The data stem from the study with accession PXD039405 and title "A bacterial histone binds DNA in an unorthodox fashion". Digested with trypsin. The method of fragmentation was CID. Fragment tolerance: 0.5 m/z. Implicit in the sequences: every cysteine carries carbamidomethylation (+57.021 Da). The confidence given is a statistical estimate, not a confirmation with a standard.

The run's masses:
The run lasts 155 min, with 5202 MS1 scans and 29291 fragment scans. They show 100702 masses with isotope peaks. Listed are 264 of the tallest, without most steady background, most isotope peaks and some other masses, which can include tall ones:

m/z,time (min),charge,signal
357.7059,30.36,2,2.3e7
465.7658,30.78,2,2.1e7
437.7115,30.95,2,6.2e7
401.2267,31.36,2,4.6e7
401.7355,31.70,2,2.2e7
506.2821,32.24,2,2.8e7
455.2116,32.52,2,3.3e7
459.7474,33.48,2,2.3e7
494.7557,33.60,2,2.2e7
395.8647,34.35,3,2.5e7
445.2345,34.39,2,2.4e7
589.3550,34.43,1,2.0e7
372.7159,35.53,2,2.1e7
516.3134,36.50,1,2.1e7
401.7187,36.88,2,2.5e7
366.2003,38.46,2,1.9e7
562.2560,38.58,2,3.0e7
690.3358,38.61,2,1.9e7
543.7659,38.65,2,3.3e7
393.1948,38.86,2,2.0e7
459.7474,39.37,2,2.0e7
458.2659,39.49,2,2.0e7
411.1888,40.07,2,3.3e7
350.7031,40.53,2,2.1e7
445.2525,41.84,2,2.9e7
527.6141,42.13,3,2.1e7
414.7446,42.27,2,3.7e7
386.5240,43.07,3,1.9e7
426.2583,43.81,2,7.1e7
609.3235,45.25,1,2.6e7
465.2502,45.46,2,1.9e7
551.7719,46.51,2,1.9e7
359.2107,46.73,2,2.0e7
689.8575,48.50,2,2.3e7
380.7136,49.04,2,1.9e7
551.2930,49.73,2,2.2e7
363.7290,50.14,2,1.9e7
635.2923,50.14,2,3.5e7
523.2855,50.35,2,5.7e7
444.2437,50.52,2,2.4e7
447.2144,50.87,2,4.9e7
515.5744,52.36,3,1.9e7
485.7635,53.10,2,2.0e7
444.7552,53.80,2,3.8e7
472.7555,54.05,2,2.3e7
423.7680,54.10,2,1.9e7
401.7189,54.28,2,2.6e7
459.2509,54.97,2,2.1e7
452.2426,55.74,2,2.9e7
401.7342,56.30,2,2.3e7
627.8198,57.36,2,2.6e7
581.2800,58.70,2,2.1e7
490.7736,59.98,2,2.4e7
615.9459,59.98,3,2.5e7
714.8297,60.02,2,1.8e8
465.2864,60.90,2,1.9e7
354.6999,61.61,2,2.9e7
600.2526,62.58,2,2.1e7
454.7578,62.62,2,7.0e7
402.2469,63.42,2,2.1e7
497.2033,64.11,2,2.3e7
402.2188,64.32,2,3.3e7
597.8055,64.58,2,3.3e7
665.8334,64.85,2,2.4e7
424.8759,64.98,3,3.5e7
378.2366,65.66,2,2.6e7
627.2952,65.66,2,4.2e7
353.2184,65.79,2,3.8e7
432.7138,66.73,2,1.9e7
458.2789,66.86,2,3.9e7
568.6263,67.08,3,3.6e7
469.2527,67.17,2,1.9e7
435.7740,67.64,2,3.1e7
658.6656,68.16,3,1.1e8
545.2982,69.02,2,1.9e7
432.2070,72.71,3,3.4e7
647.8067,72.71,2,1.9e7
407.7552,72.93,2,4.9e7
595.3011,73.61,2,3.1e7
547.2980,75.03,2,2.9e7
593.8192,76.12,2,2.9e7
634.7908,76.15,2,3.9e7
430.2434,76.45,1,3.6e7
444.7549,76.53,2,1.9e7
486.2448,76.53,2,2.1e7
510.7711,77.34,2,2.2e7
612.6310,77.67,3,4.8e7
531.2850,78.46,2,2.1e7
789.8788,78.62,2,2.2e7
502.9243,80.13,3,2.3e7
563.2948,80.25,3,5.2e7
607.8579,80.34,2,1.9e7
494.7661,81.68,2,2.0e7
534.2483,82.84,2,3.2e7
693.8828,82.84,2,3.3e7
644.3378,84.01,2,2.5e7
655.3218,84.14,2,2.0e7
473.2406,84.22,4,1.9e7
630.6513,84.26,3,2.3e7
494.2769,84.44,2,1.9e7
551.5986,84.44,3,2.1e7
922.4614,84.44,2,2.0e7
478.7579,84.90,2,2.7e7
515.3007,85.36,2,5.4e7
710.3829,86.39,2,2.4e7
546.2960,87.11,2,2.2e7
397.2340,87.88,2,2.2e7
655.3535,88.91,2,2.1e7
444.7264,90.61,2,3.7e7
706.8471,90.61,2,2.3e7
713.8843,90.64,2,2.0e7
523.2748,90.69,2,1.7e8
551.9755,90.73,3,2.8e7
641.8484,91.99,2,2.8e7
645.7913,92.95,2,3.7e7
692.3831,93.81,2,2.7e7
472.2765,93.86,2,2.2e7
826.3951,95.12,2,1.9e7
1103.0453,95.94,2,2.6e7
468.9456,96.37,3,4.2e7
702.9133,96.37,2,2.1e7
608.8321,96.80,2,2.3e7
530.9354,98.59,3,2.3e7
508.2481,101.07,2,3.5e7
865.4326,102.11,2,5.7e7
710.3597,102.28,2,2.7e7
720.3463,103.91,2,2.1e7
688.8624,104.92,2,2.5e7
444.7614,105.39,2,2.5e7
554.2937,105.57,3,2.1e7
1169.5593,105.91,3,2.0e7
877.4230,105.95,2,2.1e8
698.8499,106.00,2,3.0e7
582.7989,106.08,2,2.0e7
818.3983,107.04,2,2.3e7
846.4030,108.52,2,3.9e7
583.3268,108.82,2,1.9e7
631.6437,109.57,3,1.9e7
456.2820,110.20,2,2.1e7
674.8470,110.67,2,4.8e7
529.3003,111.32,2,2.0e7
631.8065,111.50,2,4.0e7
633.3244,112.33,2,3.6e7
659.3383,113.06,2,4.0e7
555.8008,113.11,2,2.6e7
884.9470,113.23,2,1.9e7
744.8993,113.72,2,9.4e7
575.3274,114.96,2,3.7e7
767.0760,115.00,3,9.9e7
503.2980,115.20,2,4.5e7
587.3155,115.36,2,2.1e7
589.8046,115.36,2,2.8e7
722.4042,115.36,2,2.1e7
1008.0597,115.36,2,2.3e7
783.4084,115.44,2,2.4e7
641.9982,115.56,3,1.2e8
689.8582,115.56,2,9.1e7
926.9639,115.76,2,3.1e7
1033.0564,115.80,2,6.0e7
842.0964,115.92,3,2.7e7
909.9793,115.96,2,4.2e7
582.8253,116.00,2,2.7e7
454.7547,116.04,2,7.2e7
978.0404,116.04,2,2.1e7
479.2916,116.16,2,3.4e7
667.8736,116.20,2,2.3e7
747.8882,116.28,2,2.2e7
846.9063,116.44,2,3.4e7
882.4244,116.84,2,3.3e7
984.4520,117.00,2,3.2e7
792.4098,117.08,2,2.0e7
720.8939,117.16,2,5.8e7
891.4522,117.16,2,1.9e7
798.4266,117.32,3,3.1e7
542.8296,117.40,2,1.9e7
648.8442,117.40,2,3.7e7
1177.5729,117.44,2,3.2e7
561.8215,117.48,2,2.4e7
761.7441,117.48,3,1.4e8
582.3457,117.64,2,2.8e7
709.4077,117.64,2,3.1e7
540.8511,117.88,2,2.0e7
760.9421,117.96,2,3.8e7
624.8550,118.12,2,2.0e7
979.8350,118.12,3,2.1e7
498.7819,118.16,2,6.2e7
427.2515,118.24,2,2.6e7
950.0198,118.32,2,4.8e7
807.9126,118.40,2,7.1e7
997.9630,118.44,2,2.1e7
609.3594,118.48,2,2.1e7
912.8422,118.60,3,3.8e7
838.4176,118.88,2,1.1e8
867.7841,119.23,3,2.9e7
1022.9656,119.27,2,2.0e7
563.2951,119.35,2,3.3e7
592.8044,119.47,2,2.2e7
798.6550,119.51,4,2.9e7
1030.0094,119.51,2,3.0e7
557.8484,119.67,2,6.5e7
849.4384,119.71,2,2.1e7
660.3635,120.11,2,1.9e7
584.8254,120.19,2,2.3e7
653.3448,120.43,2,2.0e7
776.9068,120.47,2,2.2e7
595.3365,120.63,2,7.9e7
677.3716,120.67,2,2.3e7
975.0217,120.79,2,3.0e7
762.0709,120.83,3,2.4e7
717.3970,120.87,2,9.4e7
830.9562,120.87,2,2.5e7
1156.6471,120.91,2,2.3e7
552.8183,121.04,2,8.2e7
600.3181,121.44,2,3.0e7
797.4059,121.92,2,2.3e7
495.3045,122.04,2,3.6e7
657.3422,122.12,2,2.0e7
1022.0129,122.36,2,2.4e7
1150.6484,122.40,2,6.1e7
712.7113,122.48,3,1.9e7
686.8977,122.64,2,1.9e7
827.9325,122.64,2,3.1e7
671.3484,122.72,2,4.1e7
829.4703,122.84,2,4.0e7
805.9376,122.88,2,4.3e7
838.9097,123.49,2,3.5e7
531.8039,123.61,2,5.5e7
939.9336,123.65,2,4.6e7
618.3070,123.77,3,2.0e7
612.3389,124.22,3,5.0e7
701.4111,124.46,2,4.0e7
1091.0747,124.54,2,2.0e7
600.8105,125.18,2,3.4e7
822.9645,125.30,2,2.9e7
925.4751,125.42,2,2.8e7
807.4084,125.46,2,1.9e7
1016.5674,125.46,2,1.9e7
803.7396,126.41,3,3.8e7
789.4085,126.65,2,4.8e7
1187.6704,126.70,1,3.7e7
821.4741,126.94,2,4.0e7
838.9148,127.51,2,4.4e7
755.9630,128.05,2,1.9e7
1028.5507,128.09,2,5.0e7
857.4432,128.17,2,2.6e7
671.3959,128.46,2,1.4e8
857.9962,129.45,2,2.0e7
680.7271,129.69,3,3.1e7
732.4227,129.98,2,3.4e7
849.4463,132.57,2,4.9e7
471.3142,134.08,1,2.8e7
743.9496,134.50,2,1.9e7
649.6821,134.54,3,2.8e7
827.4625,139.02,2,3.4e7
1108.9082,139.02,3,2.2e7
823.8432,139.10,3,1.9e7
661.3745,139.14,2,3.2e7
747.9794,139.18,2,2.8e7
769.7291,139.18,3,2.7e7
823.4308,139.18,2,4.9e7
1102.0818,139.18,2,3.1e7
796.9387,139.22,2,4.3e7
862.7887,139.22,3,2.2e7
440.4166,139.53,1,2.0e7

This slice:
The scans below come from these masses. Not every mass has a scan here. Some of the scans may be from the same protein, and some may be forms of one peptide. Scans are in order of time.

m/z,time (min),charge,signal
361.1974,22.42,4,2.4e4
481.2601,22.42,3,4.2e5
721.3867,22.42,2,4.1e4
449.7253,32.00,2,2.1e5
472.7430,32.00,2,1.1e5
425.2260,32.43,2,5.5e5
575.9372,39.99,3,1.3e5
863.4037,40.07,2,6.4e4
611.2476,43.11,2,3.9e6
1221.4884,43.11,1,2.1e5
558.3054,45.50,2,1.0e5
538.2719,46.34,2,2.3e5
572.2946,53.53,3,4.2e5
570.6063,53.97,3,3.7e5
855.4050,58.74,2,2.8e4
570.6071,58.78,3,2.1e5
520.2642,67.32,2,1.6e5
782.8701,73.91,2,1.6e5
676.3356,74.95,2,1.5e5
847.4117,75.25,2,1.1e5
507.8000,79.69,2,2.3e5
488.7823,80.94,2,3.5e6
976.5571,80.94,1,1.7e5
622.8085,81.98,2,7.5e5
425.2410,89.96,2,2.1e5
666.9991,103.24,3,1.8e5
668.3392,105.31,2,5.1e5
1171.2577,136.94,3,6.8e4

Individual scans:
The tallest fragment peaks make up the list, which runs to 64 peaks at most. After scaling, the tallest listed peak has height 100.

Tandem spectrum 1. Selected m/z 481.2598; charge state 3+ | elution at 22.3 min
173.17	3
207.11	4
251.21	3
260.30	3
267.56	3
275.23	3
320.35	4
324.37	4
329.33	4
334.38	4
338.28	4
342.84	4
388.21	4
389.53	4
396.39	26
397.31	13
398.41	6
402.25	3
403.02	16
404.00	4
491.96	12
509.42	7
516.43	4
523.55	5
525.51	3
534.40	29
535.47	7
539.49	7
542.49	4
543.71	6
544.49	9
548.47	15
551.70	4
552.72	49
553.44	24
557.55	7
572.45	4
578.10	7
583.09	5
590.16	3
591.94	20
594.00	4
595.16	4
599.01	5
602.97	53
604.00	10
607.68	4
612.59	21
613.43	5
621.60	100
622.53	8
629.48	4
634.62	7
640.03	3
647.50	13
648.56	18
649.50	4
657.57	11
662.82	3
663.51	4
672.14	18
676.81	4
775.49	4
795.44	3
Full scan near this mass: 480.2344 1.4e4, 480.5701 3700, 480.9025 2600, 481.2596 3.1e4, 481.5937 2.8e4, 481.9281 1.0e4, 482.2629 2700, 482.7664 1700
Annotation: 260.30: y2, 534.40: y4, 647.50: y5, 775.49: y6, 509.42: y8(2+), 552.72: y9(2+), 621.60: y10(2+), 672.14: y11(2+), 338.28: b3, 795.44: b7, 591.94: b10(2+), 648.56: b11(2+), 612.59: y10-H2O(2+), 173.17: a2, 535.47: y4 M+1
Candidate peptides: {"VTHSNQQIHHIK": 0.99}
Protein: histidine kinase (Bd1657, Q6MMH4)

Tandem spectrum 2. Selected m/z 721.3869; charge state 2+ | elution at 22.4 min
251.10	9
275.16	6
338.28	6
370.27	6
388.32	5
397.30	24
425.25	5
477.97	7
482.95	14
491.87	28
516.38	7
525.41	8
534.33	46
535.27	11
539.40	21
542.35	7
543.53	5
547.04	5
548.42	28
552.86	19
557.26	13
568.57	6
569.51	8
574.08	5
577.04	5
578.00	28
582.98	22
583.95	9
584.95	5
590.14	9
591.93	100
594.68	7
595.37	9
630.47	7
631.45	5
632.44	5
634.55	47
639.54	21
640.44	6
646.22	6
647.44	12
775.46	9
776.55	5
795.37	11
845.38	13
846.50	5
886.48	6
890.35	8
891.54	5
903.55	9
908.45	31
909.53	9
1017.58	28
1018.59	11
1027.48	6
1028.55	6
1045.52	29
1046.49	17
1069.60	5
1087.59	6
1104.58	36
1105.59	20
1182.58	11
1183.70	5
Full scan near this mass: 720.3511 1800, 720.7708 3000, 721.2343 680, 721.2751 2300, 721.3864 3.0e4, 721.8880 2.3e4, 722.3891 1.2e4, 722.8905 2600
Same neutral mass as scan 1, in a different charge state and at about the same time. Shared peaks include scan 1's b3, b7, b10(2+), y4, y5, y6 and y9(2+).
Annotation: 397.30: y3, 534.33: y4, 647.44: y5, 775.46: y6, 388.32: y6(2+), 903.55: y7, 1017.58: y8, 1104.58: y9, 552.86: y9(2+), 338.28: b3, 425.25: b4, 539.40: b5, 795.37: b7, 908.45: b8, 1045.52: b9, 1182.58: b10, 591.93: b10(2+), 516.38: y4-H2O, 630.47: y5-NH3, 886.48: y7-NH3, 1087.59: y9-NH3, 1027.48: b9-H2O, 535.27: y4 M+1, 776.55: y6 M+1, 909.53: b8 M+1, 1018.59: y8 M+1, 1046.49: b9 M+1, 1105.59: y9 M+1, 1183.70: b10 M+1
Candidate peptides: {"VTHSNQQIHHIK": 0.99}
Protein: histidine kinase (Bd1657, Q6MMH4)

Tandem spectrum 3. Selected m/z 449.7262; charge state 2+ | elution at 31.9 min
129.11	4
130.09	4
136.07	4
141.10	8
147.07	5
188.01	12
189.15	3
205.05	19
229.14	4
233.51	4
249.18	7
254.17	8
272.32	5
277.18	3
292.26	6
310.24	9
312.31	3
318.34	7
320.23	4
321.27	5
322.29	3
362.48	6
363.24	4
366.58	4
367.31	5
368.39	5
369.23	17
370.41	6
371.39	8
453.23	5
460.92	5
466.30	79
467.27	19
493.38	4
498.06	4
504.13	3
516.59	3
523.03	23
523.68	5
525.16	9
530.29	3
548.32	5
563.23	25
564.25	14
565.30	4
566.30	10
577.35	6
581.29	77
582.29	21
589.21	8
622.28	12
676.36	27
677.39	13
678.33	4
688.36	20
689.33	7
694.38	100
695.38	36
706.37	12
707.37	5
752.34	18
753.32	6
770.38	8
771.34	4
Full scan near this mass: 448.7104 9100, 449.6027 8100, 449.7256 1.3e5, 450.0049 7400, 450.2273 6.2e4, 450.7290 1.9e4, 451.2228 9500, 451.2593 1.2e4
Annotation: 147.07: y1, 310.24: y2, 466.30: y3, 581.29: y4, 694.38: y5, 205.05: b2, 589.21: b5, 752.34: b6, 129.11: y1-H2O, 563.23: y4-H2O, 676.36: y5-H2O, 188.01: b2-NH3, 136.07: immonium Y, 467.27: y3 M+1, 582.29: y4 M+1, 695.38: y5 M+1, 753.32: b6 M+1
Candidate peptides: {"GM[+15.9949]LDRYK": 0.99}
Protein: FliG protein (fliG, Q6MPH8)

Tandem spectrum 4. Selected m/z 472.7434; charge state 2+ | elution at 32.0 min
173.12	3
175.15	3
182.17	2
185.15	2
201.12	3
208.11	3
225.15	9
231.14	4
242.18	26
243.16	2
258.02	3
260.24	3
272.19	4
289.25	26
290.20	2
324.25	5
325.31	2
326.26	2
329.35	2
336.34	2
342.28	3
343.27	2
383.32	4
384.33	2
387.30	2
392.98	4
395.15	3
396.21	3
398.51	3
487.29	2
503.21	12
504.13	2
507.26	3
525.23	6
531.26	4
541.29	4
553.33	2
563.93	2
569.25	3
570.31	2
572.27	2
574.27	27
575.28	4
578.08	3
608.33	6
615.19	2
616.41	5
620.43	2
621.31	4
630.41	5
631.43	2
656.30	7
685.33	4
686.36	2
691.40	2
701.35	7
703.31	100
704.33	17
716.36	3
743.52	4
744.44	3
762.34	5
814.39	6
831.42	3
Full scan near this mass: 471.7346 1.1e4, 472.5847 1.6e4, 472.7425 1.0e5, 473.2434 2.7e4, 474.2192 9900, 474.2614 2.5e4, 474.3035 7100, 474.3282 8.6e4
Annotation: 175.15: y1, 289.25: y2, 503.21: y4, 574.27: y5, 703.31: y6, 831.42: y7, 242.18: b2, 541.29: b5, 656.30: b6, 685.33: y6-H2O, 814.39: y7-NH3, 225.15: b2-NH3, 504.13: y4 M+1, 575.28: y5 M+1, 704.33: y6 M+1
Candidate peptides: {"IQEAVDNR": 0.99}
Protein: histidine kinase (Bd1657, Q6MMH4)

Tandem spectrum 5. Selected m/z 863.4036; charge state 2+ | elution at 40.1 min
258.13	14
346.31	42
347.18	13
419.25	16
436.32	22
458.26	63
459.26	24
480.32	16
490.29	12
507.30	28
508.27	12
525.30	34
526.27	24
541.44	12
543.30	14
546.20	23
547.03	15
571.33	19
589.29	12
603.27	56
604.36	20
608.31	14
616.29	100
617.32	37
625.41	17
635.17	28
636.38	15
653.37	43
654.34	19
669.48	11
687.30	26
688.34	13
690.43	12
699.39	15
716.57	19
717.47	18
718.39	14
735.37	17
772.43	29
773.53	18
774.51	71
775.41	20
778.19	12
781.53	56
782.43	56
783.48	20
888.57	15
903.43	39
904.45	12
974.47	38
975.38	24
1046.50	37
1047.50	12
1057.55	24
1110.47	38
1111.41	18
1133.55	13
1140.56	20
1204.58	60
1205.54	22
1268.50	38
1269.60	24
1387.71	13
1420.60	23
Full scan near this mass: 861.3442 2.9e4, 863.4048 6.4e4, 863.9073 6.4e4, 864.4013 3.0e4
Annotation: 347.18: y3, 616.29: y6, 687.30: y7, 774.51: y8, 903.43: y9, 974.47: y10, 1268.50: y12, 458.26: b4, 1110.47: b10, 690.43: b13(2+), 258.13: y2-H2O, 735.37: b6-NH3, 459.26: b4 M+1, 617.32: y6 M+1, 688.34: y7 M+1, 775.41: y8 M+1, 904.45: y9 M+1, 975.38: y10 M+1, 1111.41: b10 M+1, 1269.60: y12 M+1
Candidate peptides: {"KITDM[+15.9949]M[+15.9949]AESAPTAAEK": 0.99}
Protein: FliG protein (fliG, Q6MPH8)

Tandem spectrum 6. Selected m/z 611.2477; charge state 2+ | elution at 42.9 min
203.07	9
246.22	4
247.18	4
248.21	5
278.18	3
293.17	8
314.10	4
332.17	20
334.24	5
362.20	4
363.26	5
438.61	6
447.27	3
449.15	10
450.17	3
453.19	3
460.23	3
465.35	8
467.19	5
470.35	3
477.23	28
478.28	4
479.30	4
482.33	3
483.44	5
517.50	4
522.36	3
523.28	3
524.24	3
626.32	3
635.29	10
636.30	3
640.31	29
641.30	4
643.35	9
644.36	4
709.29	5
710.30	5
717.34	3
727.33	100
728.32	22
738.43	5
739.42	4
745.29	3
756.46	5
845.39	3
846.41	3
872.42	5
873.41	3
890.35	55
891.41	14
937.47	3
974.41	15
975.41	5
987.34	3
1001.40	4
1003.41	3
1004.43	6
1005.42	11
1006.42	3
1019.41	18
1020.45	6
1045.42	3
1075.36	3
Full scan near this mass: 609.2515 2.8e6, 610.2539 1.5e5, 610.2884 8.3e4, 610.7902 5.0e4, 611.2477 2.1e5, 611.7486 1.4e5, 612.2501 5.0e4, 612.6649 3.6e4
Annotation: 248.21: y2, 363.26: y3, 477.23: y4, 640.31: y5, 727.33: y6, 890.35: y7, 1019.41: y8, 203.07: b2, 332.17: b3, 745.29: b6, 974.41: b8, 1075.36: b9, 460.23: y4-NH3, 709.29: y6-H2O, 872.42: y7-H2O, 1001.40: y8-H2O, 314.10: b3-H2O, 467.19: a4, 478.28: y4 M+1, 641.30: y5 M+1, 728.32: y6 M+1, 891.41: y7 M+1, 975.41: b8 M+1, 1020.45: y8 M+1
Candidate peptides: {"SDEYSYNDTK": 0.99}
Protein: Uncharacterized protein (Bd1184, Q6MNQ6)

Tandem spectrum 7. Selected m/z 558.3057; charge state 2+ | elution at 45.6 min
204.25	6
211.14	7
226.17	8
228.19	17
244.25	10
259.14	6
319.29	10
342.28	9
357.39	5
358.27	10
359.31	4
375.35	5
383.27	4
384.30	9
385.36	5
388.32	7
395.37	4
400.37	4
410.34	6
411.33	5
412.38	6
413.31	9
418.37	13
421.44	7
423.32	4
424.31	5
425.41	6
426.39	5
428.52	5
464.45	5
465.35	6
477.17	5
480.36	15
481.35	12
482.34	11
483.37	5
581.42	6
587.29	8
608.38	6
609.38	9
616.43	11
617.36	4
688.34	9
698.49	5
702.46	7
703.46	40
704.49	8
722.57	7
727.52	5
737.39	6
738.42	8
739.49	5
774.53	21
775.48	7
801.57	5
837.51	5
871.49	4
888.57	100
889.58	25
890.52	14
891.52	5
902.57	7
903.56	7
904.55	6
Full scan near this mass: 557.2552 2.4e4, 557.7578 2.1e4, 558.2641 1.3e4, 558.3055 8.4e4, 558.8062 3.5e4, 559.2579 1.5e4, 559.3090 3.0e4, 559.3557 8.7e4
Annotation: 204.25: y2, 319.29: y3, 418.37: y4, 616.43: y6, 703.46: y7, 774.53: y8, 888.57: y9, 228.19: b2, 342.28: b3, 413.31: b4, 698.49: b7, 400.37: y4-H2O, 871.49: y9-NH3, 211.14: b2-NH3, 395.37: b4-H2O, 581.42: b6-H2O, 617.36: y6 M+1, 704.49: y7 M+1, 775.48: y8 M+1, 889.58: y9 M+1
Candidate peptides: {"VQNASVVVDGK": 0.99}
Protein: D-aminoacyl-tRNA deacylase (dtd, Q6MMK8)

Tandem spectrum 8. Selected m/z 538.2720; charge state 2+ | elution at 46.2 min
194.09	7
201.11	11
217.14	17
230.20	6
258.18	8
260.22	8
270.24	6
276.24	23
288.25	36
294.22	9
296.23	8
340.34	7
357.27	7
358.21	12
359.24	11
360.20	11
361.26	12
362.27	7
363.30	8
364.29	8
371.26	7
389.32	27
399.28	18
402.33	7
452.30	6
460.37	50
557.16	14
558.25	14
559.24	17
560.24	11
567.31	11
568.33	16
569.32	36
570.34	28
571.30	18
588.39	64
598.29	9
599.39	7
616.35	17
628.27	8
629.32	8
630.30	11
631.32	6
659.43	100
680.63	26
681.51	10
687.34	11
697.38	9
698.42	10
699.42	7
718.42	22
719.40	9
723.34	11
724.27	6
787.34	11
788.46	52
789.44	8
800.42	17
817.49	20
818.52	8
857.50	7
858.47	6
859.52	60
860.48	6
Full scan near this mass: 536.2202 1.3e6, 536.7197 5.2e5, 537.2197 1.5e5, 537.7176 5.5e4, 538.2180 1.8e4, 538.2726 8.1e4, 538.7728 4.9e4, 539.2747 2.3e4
Annotation: 276.24: y2, 389.32: y3, 460.37: y4, 588.39: y5, 659.43: y6, 788.46: y7, 859.52: y8, 217.14: b2, 288.25: b3, 616.35: b6, 687.34: b7, 800.42: b8, 258.18: y2-H2O, 371.26: y3-H2O, 270.24: b3-H2O, 399.28: b4-H2O, 598.29: b6-H2O, 260.22: a3, 789.44: y7 M+1, 860.48: y8 M+1
Candidate peptides: {"TDAEAQALTR": 0.99}
Protein: Serine aminopeptidase S33 domain-containing protein (Bd0878, Q6MPH6)

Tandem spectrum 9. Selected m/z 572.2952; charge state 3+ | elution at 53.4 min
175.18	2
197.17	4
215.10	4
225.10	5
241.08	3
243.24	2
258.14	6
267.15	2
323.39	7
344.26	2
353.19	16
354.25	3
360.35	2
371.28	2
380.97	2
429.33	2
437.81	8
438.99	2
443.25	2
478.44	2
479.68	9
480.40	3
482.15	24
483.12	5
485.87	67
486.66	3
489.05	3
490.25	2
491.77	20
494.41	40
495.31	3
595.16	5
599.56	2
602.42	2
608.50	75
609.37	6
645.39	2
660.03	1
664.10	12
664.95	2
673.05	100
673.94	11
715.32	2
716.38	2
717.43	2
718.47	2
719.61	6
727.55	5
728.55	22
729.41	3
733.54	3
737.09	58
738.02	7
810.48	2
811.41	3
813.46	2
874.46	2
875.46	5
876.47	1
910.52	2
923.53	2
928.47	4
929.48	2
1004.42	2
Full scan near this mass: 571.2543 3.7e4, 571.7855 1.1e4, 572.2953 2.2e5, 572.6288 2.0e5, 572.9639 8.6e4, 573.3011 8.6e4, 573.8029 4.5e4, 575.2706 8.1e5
Annotation: 323.39: y5(2+), 874.46: y7, 437.81: y7(2+), 494.41: y8(2+), 608.50: y10(2+), 673.05: y11(2+), 737.09: y12(2+), 491.77: y12(3+), 371.28: b3, 478.44: b8(2+), 664.10: y11-H2O(2+), 225.10: b2-H2O, 353.19: b3-H2O, 482.15: b4-H2O, 215.10: a2
Candidate peptides: {"EIQEIDLNDREGKR": 0.99}
Protein: Uncharacterized protein (Bd1184, Q6MNQ6)

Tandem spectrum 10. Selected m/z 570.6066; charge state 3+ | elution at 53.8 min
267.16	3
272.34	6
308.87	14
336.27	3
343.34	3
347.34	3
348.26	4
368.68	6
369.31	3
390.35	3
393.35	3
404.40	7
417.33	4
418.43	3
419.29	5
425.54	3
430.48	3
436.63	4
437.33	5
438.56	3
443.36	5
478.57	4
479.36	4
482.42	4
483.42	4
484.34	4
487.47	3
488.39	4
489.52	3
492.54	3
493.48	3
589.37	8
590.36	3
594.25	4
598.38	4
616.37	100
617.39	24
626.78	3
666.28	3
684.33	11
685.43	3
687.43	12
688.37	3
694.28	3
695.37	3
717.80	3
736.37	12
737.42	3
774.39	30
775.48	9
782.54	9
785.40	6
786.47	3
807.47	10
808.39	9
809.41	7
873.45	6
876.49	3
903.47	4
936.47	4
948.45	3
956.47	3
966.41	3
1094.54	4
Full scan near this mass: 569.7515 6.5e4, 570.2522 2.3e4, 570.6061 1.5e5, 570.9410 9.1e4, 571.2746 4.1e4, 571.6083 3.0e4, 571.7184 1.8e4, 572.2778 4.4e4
Against scan 5, this peptide measures about 15.99 Da lighter. Recurring here: that scan's y3, y6, y7, y8 and y9. Moved by the same mass: that scan's b10 to 1094.54.
Annotation: 347.34: y3, 616.37: y6, 308.87: y6(2+), 687.43: y7, 774.39: y8, 903.47: y9, 626.78: y12(2+), 684.33: y13(2+), 343.34: b3, 589.37: b5, 736.37: b6, 807.47: b7, 936.47: b8, 1094.54: b10, 598.38: y6-H2O, 782.54: b15(2+) or y15-H2O(2+), 590.36: b5 M+1, 617.39: y6 M+1, 688.37: y7 M+1, 737.42: b6 M+1, 775.48: y8 M+1
Candidate peptides: {"KITDMM[+15.9949]AESAPTAAEK": 0.70, "KITDM[+15.9949]MAESAPTAAEK": 0.30}
Protein: FliG protein (fliG, Q6MPH8)

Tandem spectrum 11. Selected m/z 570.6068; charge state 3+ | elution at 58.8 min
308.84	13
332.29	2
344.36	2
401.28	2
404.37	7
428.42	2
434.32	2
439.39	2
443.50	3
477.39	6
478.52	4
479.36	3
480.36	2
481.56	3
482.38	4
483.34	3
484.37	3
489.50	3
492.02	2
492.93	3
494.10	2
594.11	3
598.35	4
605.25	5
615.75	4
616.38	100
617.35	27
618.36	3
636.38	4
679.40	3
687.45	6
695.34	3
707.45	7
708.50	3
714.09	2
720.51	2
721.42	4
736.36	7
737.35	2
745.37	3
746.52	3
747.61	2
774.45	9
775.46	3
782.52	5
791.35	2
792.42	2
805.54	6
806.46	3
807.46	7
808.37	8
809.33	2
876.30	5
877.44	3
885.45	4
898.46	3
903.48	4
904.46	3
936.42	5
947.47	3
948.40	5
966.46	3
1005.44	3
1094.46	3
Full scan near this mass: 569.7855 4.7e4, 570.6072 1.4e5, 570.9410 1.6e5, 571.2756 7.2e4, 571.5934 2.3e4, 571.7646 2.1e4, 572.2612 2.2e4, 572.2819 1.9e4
Against scan 5, the neutral mass is about 15.99 Da lighter. Recurring here: that scan's y6, y7, y8 and y9. Moved by the same mass: scan 5's b10 to 1094.46.
Annotation: 616.38: y6, 308.84: y6(2+), 687.45: y7, 774.45: y8, 903.48: y9, 791.35: y15(2+), 605.25: b5, 736.36: b6, 807.46: b7, 936.42: b8, 1094.46: b10, 401.28: y4-NH3, 598.35: y6-H2O, 617.35: y6 M+1, 737.35: b6 M+1, 775.46: y8 M+1, 904.46: y9 M+1
Candidate peptides: {"KITDM[+15.9949]MAESAPTAAEK": 0.85, "KITDMM[+15.9949]AESAPTAAEK": 0.10}
Protein: FliG protein (fliG, Q6MPH8)

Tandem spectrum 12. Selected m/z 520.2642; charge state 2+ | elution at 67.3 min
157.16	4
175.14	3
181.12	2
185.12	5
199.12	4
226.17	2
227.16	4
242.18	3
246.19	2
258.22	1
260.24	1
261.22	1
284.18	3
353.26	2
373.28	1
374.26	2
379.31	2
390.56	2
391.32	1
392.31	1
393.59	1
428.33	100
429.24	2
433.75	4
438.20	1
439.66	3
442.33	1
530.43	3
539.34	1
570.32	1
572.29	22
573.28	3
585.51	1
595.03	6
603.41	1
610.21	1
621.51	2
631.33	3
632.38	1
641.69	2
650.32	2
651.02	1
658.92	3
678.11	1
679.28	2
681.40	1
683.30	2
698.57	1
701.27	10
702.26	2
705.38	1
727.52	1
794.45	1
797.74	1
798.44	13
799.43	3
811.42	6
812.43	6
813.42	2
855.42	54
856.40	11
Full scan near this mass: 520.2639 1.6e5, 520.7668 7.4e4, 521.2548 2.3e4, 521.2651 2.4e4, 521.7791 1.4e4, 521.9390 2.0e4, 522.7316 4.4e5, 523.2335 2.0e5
Annotation: 175.14: y1, 246.19: y2, 572.29: y4, 701.27: y5, 798.44: y6, 855.42: y7, 428.33: y7(2+), 185.12: b2, 242.18: b3, 631.33: b6, 683.30: y5-H2O, 573.28: y4 M+1, 632.38: b6 M+1, 702.26: y5 M+1, 799.43: y6 M+1, 856.40: y7 M+1
Candidate peptides: {"ALGPEYYAR": 0.99}
Protein: histidine kinase (Bd1657, Q6MMH4)

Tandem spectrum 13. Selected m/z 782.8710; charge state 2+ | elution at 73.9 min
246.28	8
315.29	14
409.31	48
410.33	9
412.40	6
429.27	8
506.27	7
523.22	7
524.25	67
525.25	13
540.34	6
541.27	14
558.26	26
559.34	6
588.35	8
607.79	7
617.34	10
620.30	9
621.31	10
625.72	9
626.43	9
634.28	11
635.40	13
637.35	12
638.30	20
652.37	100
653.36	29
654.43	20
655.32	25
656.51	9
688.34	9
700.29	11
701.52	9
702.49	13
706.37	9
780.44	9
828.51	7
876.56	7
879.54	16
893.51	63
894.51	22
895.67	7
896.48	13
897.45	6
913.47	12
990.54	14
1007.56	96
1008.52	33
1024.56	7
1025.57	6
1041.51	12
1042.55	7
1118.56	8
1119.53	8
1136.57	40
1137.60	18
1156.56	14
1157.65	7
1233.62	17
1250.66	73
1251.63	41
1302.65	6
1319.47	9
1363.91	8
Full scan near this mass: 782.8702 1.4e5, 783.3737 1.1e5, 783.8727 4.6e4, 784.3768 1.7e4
Annotation: 246.28: y2, 409.31: y3, 524.25: y4, 652.37: y5, 780.44: y6, 893.51: y7, 1007.56: y8, 1136.57: y9, 1250.66: y10, 315.29: b3, 429.27: b4, 558.26: b5, 913.47: b8, 1041.51: b9, 1156.56: b10, 506.27: y4-H2O, 634.28: y5-H2O, 635.40: y5-NH3, 876.56: y7-NH3, 990.54: y8-NH3, 1118.56: y9-H2O, 1119.53: y9-NH3, 1233.62: y10-NH3, 412.40: b4-NH3, 540.34: b5-H2O, 541.27: b5-NH3, 655.32: b6-NH3, 896.48: b8-NH3, 1024.56: b9-NH3, 1302.65: b11-NH3, 410.33: y3 M+1, 525.25: y4 M+1, 559.34: b5 M+1, 653.36: y5 M+1, 656.51: b6-NH3 M+1, 894.51: y7 M+1, 897.45: b8-NH3 M+1, 1008.52: y8 M+1, 1042.55: b9 M+1, 1137.60: y9 M+1, 1157.65: b10 M+1, 1251.63: y10 M+1
Candidate peptides: {"NSLNENLQQDYAR": 0.99}
Protein: Oligopeptide ABC transporter, permease protein (oppB, Q6MJQ9)

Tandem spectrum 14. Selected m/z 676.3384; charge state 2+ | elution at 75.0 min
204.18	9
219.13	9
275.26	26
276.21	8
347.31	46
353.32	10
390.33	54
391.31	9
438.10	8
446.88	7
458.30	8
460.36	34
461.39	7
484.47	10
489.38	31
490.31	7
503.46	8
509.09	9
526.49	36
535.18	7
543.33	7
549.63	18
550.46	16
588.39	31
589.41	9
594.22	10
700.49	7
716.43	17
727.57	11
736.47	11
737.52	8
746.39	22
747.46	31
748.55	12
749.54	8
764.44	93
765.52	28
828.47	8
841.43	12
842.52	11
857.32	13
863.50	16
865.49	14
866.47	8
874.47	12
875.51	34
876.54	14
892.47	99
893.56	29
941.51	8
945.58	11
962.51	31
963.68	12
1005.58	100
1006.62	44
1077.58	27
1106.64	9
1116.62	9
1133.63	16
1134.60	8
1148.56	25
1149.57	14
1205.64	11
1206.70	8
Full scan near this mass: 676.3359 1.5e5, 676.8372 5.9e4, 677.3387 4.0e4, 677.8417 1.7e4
Annotation: 204.18: y2, 275.26: y3, 390.33: y4, 489.38: y5, 764.44: y7, 892.47: y8, 446.88: y8(2+), 1005.58: y9, 503.46: y9(2+), 1133.63: y10, 219.13: b2, 347.31: b3, 460.36: b4, 588.39: b5, 716.43: b6, 863.50: b7, 962.51: b8, 1077.58: b9, 1148.56: b10, 1205.64: b11, 746.39: y7-H2O, 874.47: y8-H2O, 875.51: y8-NH3, 1116.62: y10-NH3, 945.58: b8-NH3, 391.31: y4 M+1, 461.39: b4 M+1, 490.31: y5 M+1, 589.41: b5 M+1, 765.52: y7 M+1, 876.54: y8-NH3 M+1, 893.56: y8 M+1, 963.68: b8 M+1, 1006.62: y9 M+1, 1134.60: y10 M+1, 1149.57: b10 M+1, 1206.70: b11 M+1
Candidate peptides: {"AFQLQQM[+15.9949]VDAGK": 0.99}
Protein: histidine kinase (Bd1657, Q6MMH4)

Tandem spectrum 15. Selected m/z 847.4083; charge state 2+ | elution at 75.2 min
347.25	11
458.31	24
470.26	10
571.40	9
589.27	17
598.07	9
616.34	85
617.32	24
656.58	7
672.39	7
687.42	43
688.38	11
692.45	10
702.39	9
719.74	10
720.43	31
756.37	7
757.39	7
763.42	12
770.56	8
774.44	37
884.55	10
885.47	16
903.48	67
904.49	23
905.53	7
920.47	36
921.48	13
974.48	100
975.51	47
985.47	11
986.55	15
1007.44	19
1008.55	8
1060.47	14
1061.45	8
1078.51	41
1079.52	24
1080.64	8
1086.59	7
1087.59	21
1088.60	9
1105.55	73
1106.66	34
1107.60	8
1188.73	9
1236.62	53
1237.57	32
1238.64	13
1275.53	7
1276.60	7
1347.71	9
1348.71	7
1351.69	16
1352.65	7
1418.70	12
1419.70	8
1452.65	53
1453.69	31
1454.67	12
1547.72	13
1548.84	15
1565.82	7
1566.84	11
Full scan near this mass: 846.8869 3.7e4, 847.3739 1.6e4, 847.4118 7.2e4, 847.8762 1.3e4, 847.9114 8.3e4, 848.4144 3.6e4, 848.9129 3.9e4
Relative to scan 11, this peptide measures about 16.00 Da lighter. Recurring here: that scan's y6, y7, y8 and y9. Shifted by that mass: that scan's b5 to 589.27, b6 to 720.43, b8 to 920.47, b10 to 1078.51.
Annotation: 347.25: y3, 616.34: y6, 687.42: y7, 774.44: y8, 903.48: y9, 974.48: y10, 1105.55: y11, 1236.62: y12, 1351.69: y13, 1452.65: y14, 1565.82: y15, 458.31: b4, 589.27: b5, 720.43: b6, 920.47: b8, 1007.44: b9, 1078.51: b10, 1276.60: b12, 1347.71: b13, 1418.70: b14, 1547.72: b15, 756.37: y8-H2O, 885.47: y9-H2O, 1087.59: y11-H2O, 571.40: b5-H2O, 702.39: b6-H2O, 1060.47: b10-H2O, 692.45: a6, 763.42: a7, 617.32: y6 M+1, 688.38: y7 M+1, 904.49: y9 M+1, 921.48: b8 M+1, 975.51: y10 M+1, 1008.55: b9 M+1, 1079.52: b10 M+1, 1088.60: y11-H2O M+1, 1106.66: y11 M+1, 1237.57: y12 M+1, 1348.71: b13 M+1, 1352.65: y13 M+1, 1419.70: b14 M+1, 1453.69: y14 M+1
Candidate peptides: {"KITDMMAESAPTAAEK": 0.99}
Protein: FliG protein (fliG, Q6MPH8)

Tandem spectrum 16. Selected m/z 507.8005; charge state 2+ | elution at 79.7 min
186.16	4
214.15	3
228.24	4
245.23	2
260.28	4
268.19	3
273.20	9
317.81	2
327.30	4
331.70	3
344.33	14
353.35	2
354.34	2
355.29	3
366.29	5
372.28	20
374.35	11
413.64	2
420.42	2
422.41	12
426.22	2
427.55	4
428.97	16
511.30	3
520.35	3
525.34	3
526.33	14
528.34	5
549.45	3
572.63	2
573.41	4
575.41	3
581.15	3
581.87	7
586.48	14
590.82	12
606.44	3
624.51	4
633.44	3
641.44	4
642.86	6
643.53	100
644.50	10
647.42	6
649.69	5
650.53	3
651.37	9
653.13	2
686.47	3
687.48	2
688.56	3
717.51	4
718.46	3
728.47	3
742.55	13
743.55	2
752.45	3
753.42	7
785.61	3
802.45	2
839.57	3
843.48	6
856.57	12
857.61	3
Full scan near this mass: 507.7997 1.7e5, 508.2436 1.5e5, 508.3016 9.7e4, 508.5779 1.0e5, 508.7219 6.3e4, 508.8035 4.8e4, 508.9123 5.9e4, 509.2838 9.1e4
Annotation: 260.28: y2, 374.35: y3, 586.48: y5, 643.53: y6, 742.55: y7, 856.57: y8, 428.97: y8(2+), 273.20: b3, 372.28: b4, 528.34: b6, 641.44: b7, 839.57: y8-NH3, 354.34: b4-H2O, 355.29: b4-NH3, 511.30: b6-NH3, 624.51: b7-NH3, 245.23: a3, 344.33: a4, 644.50: y6 M+1, 743.55: y7 M+1, 857.61: y8 M+1
Candidate peptides: {"SANVGVLNLK": 0.99}
Protein: Serine aminopeptidase S33 domain-containing protein (Bd0878, Q6MPH6)

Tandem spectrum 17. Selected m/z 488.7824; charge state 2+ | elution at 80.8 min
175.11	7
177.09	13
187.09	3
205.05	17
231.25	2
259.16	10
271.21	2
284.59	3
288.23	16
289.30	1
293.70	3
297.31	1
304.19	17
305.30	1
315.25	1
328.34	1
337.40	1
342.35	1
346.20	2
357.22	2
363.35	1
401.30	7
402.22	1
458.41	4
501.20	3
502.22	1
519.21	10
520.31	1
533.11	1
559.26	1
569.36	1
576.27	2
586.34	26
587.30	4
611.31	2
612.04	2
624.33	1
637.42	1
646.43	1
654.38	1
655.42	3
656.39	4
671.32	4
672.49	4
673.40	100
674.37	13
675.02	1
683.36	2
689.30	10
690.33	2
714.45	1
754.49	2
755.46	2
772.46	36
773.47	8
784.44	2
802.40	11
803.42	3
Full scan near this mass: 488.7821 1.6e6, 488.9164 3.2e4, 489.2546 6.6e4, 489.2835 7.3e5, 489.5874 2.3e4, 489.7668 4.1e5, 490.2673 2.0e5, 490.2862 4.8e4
Annotation: 175.11: y1, 288.23: y2, 401.30: y3, 458.41: y4, 586.34: y5, 293.70: y5(2+), 673.40: y6, 772.46: y7, 205.05: b2, 304.19: b3, 519.21: b5, 576.27: b6, 689.30: b7, 802.40: b8, 271.21: y2-NH3, 655.42: y6-H2O, 656.39: y6-NH3, 754.49: y7-H2O, 755.46: y7-NH3, 187.09: b2-H2O, 501.20: b5-H2O, 671.32: b7-H2O, 177.09: a2, 402.22: y3 M+1, 520.31: b5 M+1, 587.30: y5 M+1, 674.37: y6 M+1, 690.33: b7 M+1, 773.47: y7 M+1, 803.42: b8 M+1
Candidate peptides: {"GFVSQGIIR": 0.99}
Protein: FliG protein (fliG, Q6MPH8)

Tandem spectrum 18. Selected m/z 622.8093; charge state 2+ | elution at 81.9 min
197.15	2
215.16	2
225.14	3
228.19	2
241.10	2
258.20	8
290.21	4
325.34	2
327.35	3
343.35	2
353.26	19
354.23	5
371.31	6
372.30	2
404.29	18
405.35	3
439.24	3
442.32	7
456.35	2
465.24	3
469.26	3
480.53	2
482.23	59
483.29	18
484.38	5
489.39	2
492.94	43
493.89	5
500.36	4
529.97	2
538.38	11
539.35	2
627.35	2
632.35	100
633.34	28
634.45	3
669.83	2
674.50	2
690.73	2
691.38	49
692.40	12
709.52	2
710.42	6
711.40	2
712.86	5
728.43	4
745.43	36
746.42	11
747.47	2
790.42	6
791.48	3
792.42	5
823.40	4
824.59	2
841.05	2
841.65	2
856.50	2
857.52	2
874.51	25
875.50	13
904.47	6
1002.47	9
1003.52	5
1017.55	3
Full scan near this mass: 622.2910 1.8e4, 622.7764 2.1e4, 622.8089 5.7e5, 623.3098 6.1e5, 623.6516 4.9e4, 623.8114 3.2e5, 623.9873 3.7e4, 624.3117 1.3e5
Annotation: 290.21: y2, 404.29: y3, 632.35: y5, 745.43: y6, 874.51: y7, 1002.47: y8, 371.31: b3, 856.50: y7-H2O, 492.94: y8-H2O(2+), 225.14: b2-H2O, 353.26: b3-H2O, 482.23: b4-H2O, 710.42: b6-H2O, 823.40: b7-H2O, 215.16: a2, 372.30: b3 M+1, 405.35: y3 M+1, 633.34: y5 M+1, 746.42: y6 M+1, 875.50: y7 M+1, 1003.52: y8 M+1
Candidate peptides: {"EIQEIDLNDR": 0.99}
Protein: Uncharacterized protein (Bd1184, Q6MNQ6)

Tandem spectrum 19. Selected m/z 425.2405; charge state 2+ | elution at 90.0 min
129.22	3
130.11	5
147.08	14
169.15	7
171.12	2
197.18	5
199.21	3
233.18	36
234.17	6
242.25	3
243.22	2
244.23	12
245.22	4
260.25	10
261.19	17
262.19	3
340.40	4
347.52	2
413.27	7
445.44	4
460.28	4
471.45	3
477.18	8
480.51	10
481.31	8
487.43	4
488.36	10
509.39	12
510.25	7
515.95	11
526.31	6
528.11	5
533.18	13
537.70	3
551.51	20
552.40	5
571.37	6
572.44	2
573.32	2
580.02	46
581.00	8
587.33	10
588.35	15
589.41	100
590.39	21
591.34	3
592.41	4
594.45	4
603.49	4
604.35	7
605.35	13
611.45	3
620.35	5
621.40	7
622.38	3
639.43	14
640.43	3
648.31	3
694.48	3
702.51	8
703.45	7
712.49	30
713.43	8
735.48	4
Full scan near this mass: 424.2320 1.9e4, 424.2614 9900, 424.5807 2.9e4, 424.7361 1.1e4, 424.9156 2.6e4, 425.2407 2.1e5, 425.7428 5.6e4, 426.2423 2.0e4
Annotation: 147.08: y1, 260.25: y2, 488.36: y4, 589.41: y5, 702.51: y6, 261.19: b2, 477.18: b4, 703.45: b6, 129.22: y1-H2O, 130.11: y1-NH3, 242.25: y2-H2O, 571.37: y5-H2O, 233.18: a2
Candidate peptides: {"M[+15.9949]ITDLLK": 0.95}
Protein: histidine kinase (Bd1657, Q6MMH4)

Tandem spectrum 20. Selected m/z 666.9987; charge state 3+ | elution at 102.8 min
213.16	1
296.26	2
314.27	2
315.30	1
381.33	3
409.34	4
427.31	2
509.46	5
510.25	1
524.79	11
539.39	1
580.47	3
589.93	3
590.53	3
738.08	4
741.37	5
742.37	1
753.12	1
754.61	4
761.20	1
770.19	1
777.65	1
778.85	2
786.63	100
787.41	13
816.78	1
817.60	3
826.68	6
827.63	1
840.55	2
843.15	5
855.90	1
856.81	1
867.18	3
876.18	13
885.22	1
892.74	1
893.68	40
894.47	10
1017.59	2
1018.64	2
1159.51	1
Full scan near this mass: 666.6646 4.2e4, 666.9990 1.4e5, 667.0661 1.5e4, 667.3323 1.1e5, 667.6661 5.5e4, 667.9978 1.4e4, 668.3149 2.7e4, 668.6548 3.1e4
Annotation: 741.37: y6, 826.68: y14(2+), 876.18: y15(2+), 786.63: b7, 580.47: b10(2+), 738.08: b13(2+), 817.60: y14-H2O(2+), 867.18: y15-H2O(2+), 742.37: y6 M+1
Candidate peptides: {"TFVLTHSPEFVDTYNTK": 0.90}
Protein: Serine aminopeptidase S33 domain-containing protein (Bd0878, Q6MPH6)

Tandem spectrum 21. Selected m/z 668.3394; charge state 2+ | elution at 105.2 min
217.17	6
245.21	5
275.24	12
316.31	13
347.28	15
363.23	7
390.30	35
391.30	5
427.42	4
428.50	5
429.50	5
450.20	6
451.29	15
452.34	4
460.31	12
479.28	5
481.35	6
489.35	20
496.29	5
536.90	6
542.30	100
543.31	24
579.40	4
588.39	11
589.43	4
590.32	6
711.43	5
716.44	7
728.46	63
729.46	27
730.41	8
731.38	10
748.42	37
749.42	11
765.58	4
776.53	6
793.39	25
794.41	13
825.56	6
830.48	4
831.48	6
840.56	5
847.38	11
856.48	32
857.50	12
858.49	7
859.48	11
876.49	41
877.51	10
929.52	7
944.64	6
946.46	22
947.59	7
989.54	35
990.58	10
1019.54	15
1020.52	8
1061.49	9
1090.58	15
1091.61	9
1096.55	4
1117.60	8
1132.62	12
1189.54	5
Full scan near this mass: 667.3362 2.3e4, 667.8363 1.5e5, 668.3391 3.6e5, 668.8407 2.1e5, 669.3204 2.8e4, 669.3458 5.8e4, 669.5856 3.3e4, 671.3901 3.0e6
Against scan 14, the neutral mass is about 16.00 Da lighter. The peaks in common include that scan's b3, b4, b5, b6, y3, y4 and y5. Shifted by that mass: that scan's b7 to 847.38, b8 to 946.46, b9 to 1061.49, b10 to 1132.62, b11 to 1189.54.
Annotation: 275.24: y3, 390.30: y4, 489.35: y5, 748.42: y7, 876.49: y8, 989.54: y9, 1117.60: y10, 347.28: b3, 460.31: b4, 588.39: b5, 716.44: b6, 847.38: b7, 946.46: b8, 1061.49: b9, 1132.62: b10, 1189.54: b11, 731.38: y7-NH3, 859.48: y8-NH3, 830.48: b7-NH3, 929.52: b8-NH3, 391.30: y4 M+1, 589.43: b5 M+1, 749.42: y7 M+1, 877.51: y8 M+1, 947.59: b8 M+1, 990.58: y9 M+1
Candidate peptides: {"AFQLQQMVDAGK": 0.99}
Protein: histidine kinase (Bd1657, Q6MMH4)

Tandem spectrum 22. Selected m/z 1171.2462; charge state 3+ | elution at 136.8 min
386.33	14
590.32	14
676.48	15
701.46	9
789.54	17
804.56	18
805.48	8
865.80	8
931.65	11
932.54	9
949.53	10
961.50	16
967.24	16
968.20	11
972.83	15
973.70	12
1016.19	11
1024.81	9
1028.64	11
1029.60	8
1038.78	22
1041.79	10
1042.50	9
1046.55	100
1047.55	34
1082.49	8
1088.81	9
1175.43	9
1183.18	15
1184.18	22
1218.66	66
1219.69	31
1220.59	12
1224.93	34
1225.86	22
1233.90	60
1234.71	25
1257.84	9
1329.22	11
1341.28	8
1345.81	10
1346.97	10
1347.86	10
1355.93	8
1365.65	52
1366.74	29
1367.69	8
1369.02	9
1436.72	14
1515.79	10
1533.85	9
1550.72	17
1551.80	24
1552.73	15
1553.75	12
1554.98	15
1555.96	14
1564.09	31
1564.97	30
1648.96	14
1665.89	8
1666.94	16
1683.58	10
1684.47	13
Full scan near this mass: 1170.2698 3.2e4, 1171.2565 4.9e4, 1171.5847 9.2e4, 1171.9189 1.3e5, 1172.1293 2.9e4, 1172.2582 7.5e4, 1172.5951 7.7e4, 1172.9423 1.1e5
Annotation: 386.33: y4, 701.46: y7, 949.53: y9, 1046.55: y10, 1218.66: y12, 1365.65: y13, 1436.72: y14, 1550.72: y15, 1024.81: y28(3+), 804.56: b7, 1515.79: b13, 1038.78: b18(2+), 1183.18: b21(2+), 1233.90: b22(2+), 1564.09: b28(2+), 1683.58: b31(2+), 1345.81: y25-H2O(2+), 1554.98: b28-H2O(2+), 805.48: b7 M+1, 1047.55: y10 M+1, 1219.69: y12 M+1, 1366.74: y13 M+1
Candidate peptides: {"VDPELHIPENIEEM[+15.9949]LSVNAFATPTFDAEPAAK": 0.90}
Protein: FliG protein (fliG, Q6MPH8)

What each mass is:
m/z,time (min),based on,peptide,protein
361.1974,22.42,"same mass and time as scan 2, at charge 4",VTHSNQQIHHIK,histidine kinase (Q6MMH4)
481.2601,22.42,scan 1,VTHSNQQIHHIK,histidine kinase (Q6MMH4)
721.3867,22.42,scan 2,VTHSNQQIHHIK,histidine kinase (Q6MMH4)
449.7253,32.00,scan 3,GM[+15.9949]LDRYK,fliG
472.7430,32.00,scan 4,IQEAVDNR,histidine kinase (Q6MMH4)
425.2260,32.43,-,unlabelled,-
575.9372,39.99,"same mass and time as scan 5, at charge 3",KITDM[+15.9949]M[+15.9949]AESAPTAAEK,fliG
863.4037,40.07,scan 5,KITDM[+15.9949]M[+15.9949]AESAPTAAEK,fliG
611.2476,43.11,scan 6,SDEYSYNDTK,Uncharacterized protein (Q6MNQ6)
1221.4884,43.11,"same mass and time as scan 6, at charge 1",SDEYSYNDTK,Uncharacterized protein (Q6MNQ6)
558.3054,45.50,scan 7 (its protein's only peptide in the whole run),VQNASVVVDGK,dtd (rests on one peptide)
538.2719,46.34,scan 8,TDAEAQALTR,Serine aminopeptidase S33 domain-containing protein (Q6MPH6)
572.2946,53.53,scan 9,EIQEIDLNDREGKR,Uncharacterized protein (Q6MNQ6)
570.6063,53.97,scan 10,KITDMM[+15.9949]AESAPTAAEK (site uncertain),fliG
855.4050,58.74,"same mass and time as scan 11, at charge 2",KITDM[+15.9949]MAESAPTAAEK (site uncertain),fliG
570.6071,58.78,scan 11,KITDM[+15.9949]MAESAPTAAEK (site uncertain),fliG
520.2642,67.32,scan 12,ALGPEYYAR,histidine kinase (Q6MMH4)
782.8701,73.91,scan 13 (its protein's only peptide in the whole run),NSLNENLQQDYAR,oppB (rests on one peptide)
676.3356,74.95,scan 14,AFQLQQM[+15.9949]VDAGK,histidine kinase (Q6MMH4)
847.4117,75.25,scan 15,KITDMMAESAPTAAEK,fliG
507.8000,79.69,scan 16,SANVGVLNLK,Serine aminopeptidase S33 domain-containing protein (Q6MPH6)
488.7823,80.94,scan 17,GFVSQGIIR,fliG
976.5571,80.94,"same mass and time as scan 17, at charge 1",GFVSQGIIR,fliG
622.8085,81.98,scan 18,EIQEIDLNDR,Uncharacterized protein (Q6MNQ6)
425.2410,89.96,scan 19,M[+15.9949]ITDLLK,histidine kinase (Q6MMH4)
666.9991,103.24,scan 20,TFVLTHSPEFVDTYNTK,Serine aminopeptidase S33 domain-containing protein (Q6MPH6)
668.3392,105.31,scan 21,AFQLQQMVDAGK,histidine kinase (Q6MMH4)
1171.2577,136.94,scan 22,VDPELHIPENIEEM[+15.9949]LSVNAFATPTFDAEPAAK,fliG

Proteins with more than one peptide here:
- Scans 1, 2, 4, 12, 14, 19 and 21: 5 peptides of histidine kinase (Bd1657, Q6MMH4). These scans cover residues 1-7, 54-62, 207-214, 223-234 and 303-314 of its 509 residues.
- Scans 3, 5, 10, 11, 15, 17 and 22: 4 peptides of FliG protein (fliG, Q6MPH8). These scans cover residues 67-73, 167-182, 195-203 and 207-238 of its 292 residues.
- Scans 6, 9 and 18: 3 peptides of Uncharacterized protein (Bd1184, Q6MNQ6). These scans cover residues 141-150 and 164-177 of its 196 residues.
- Scans 8, 16 and 20: 3 peptides of Serine aminopeptidase S33 domain-containing protein (Bd0878, Q6MPH6). These scans cover residues 408-417, 439-455 and 537-546 of its 578 residues.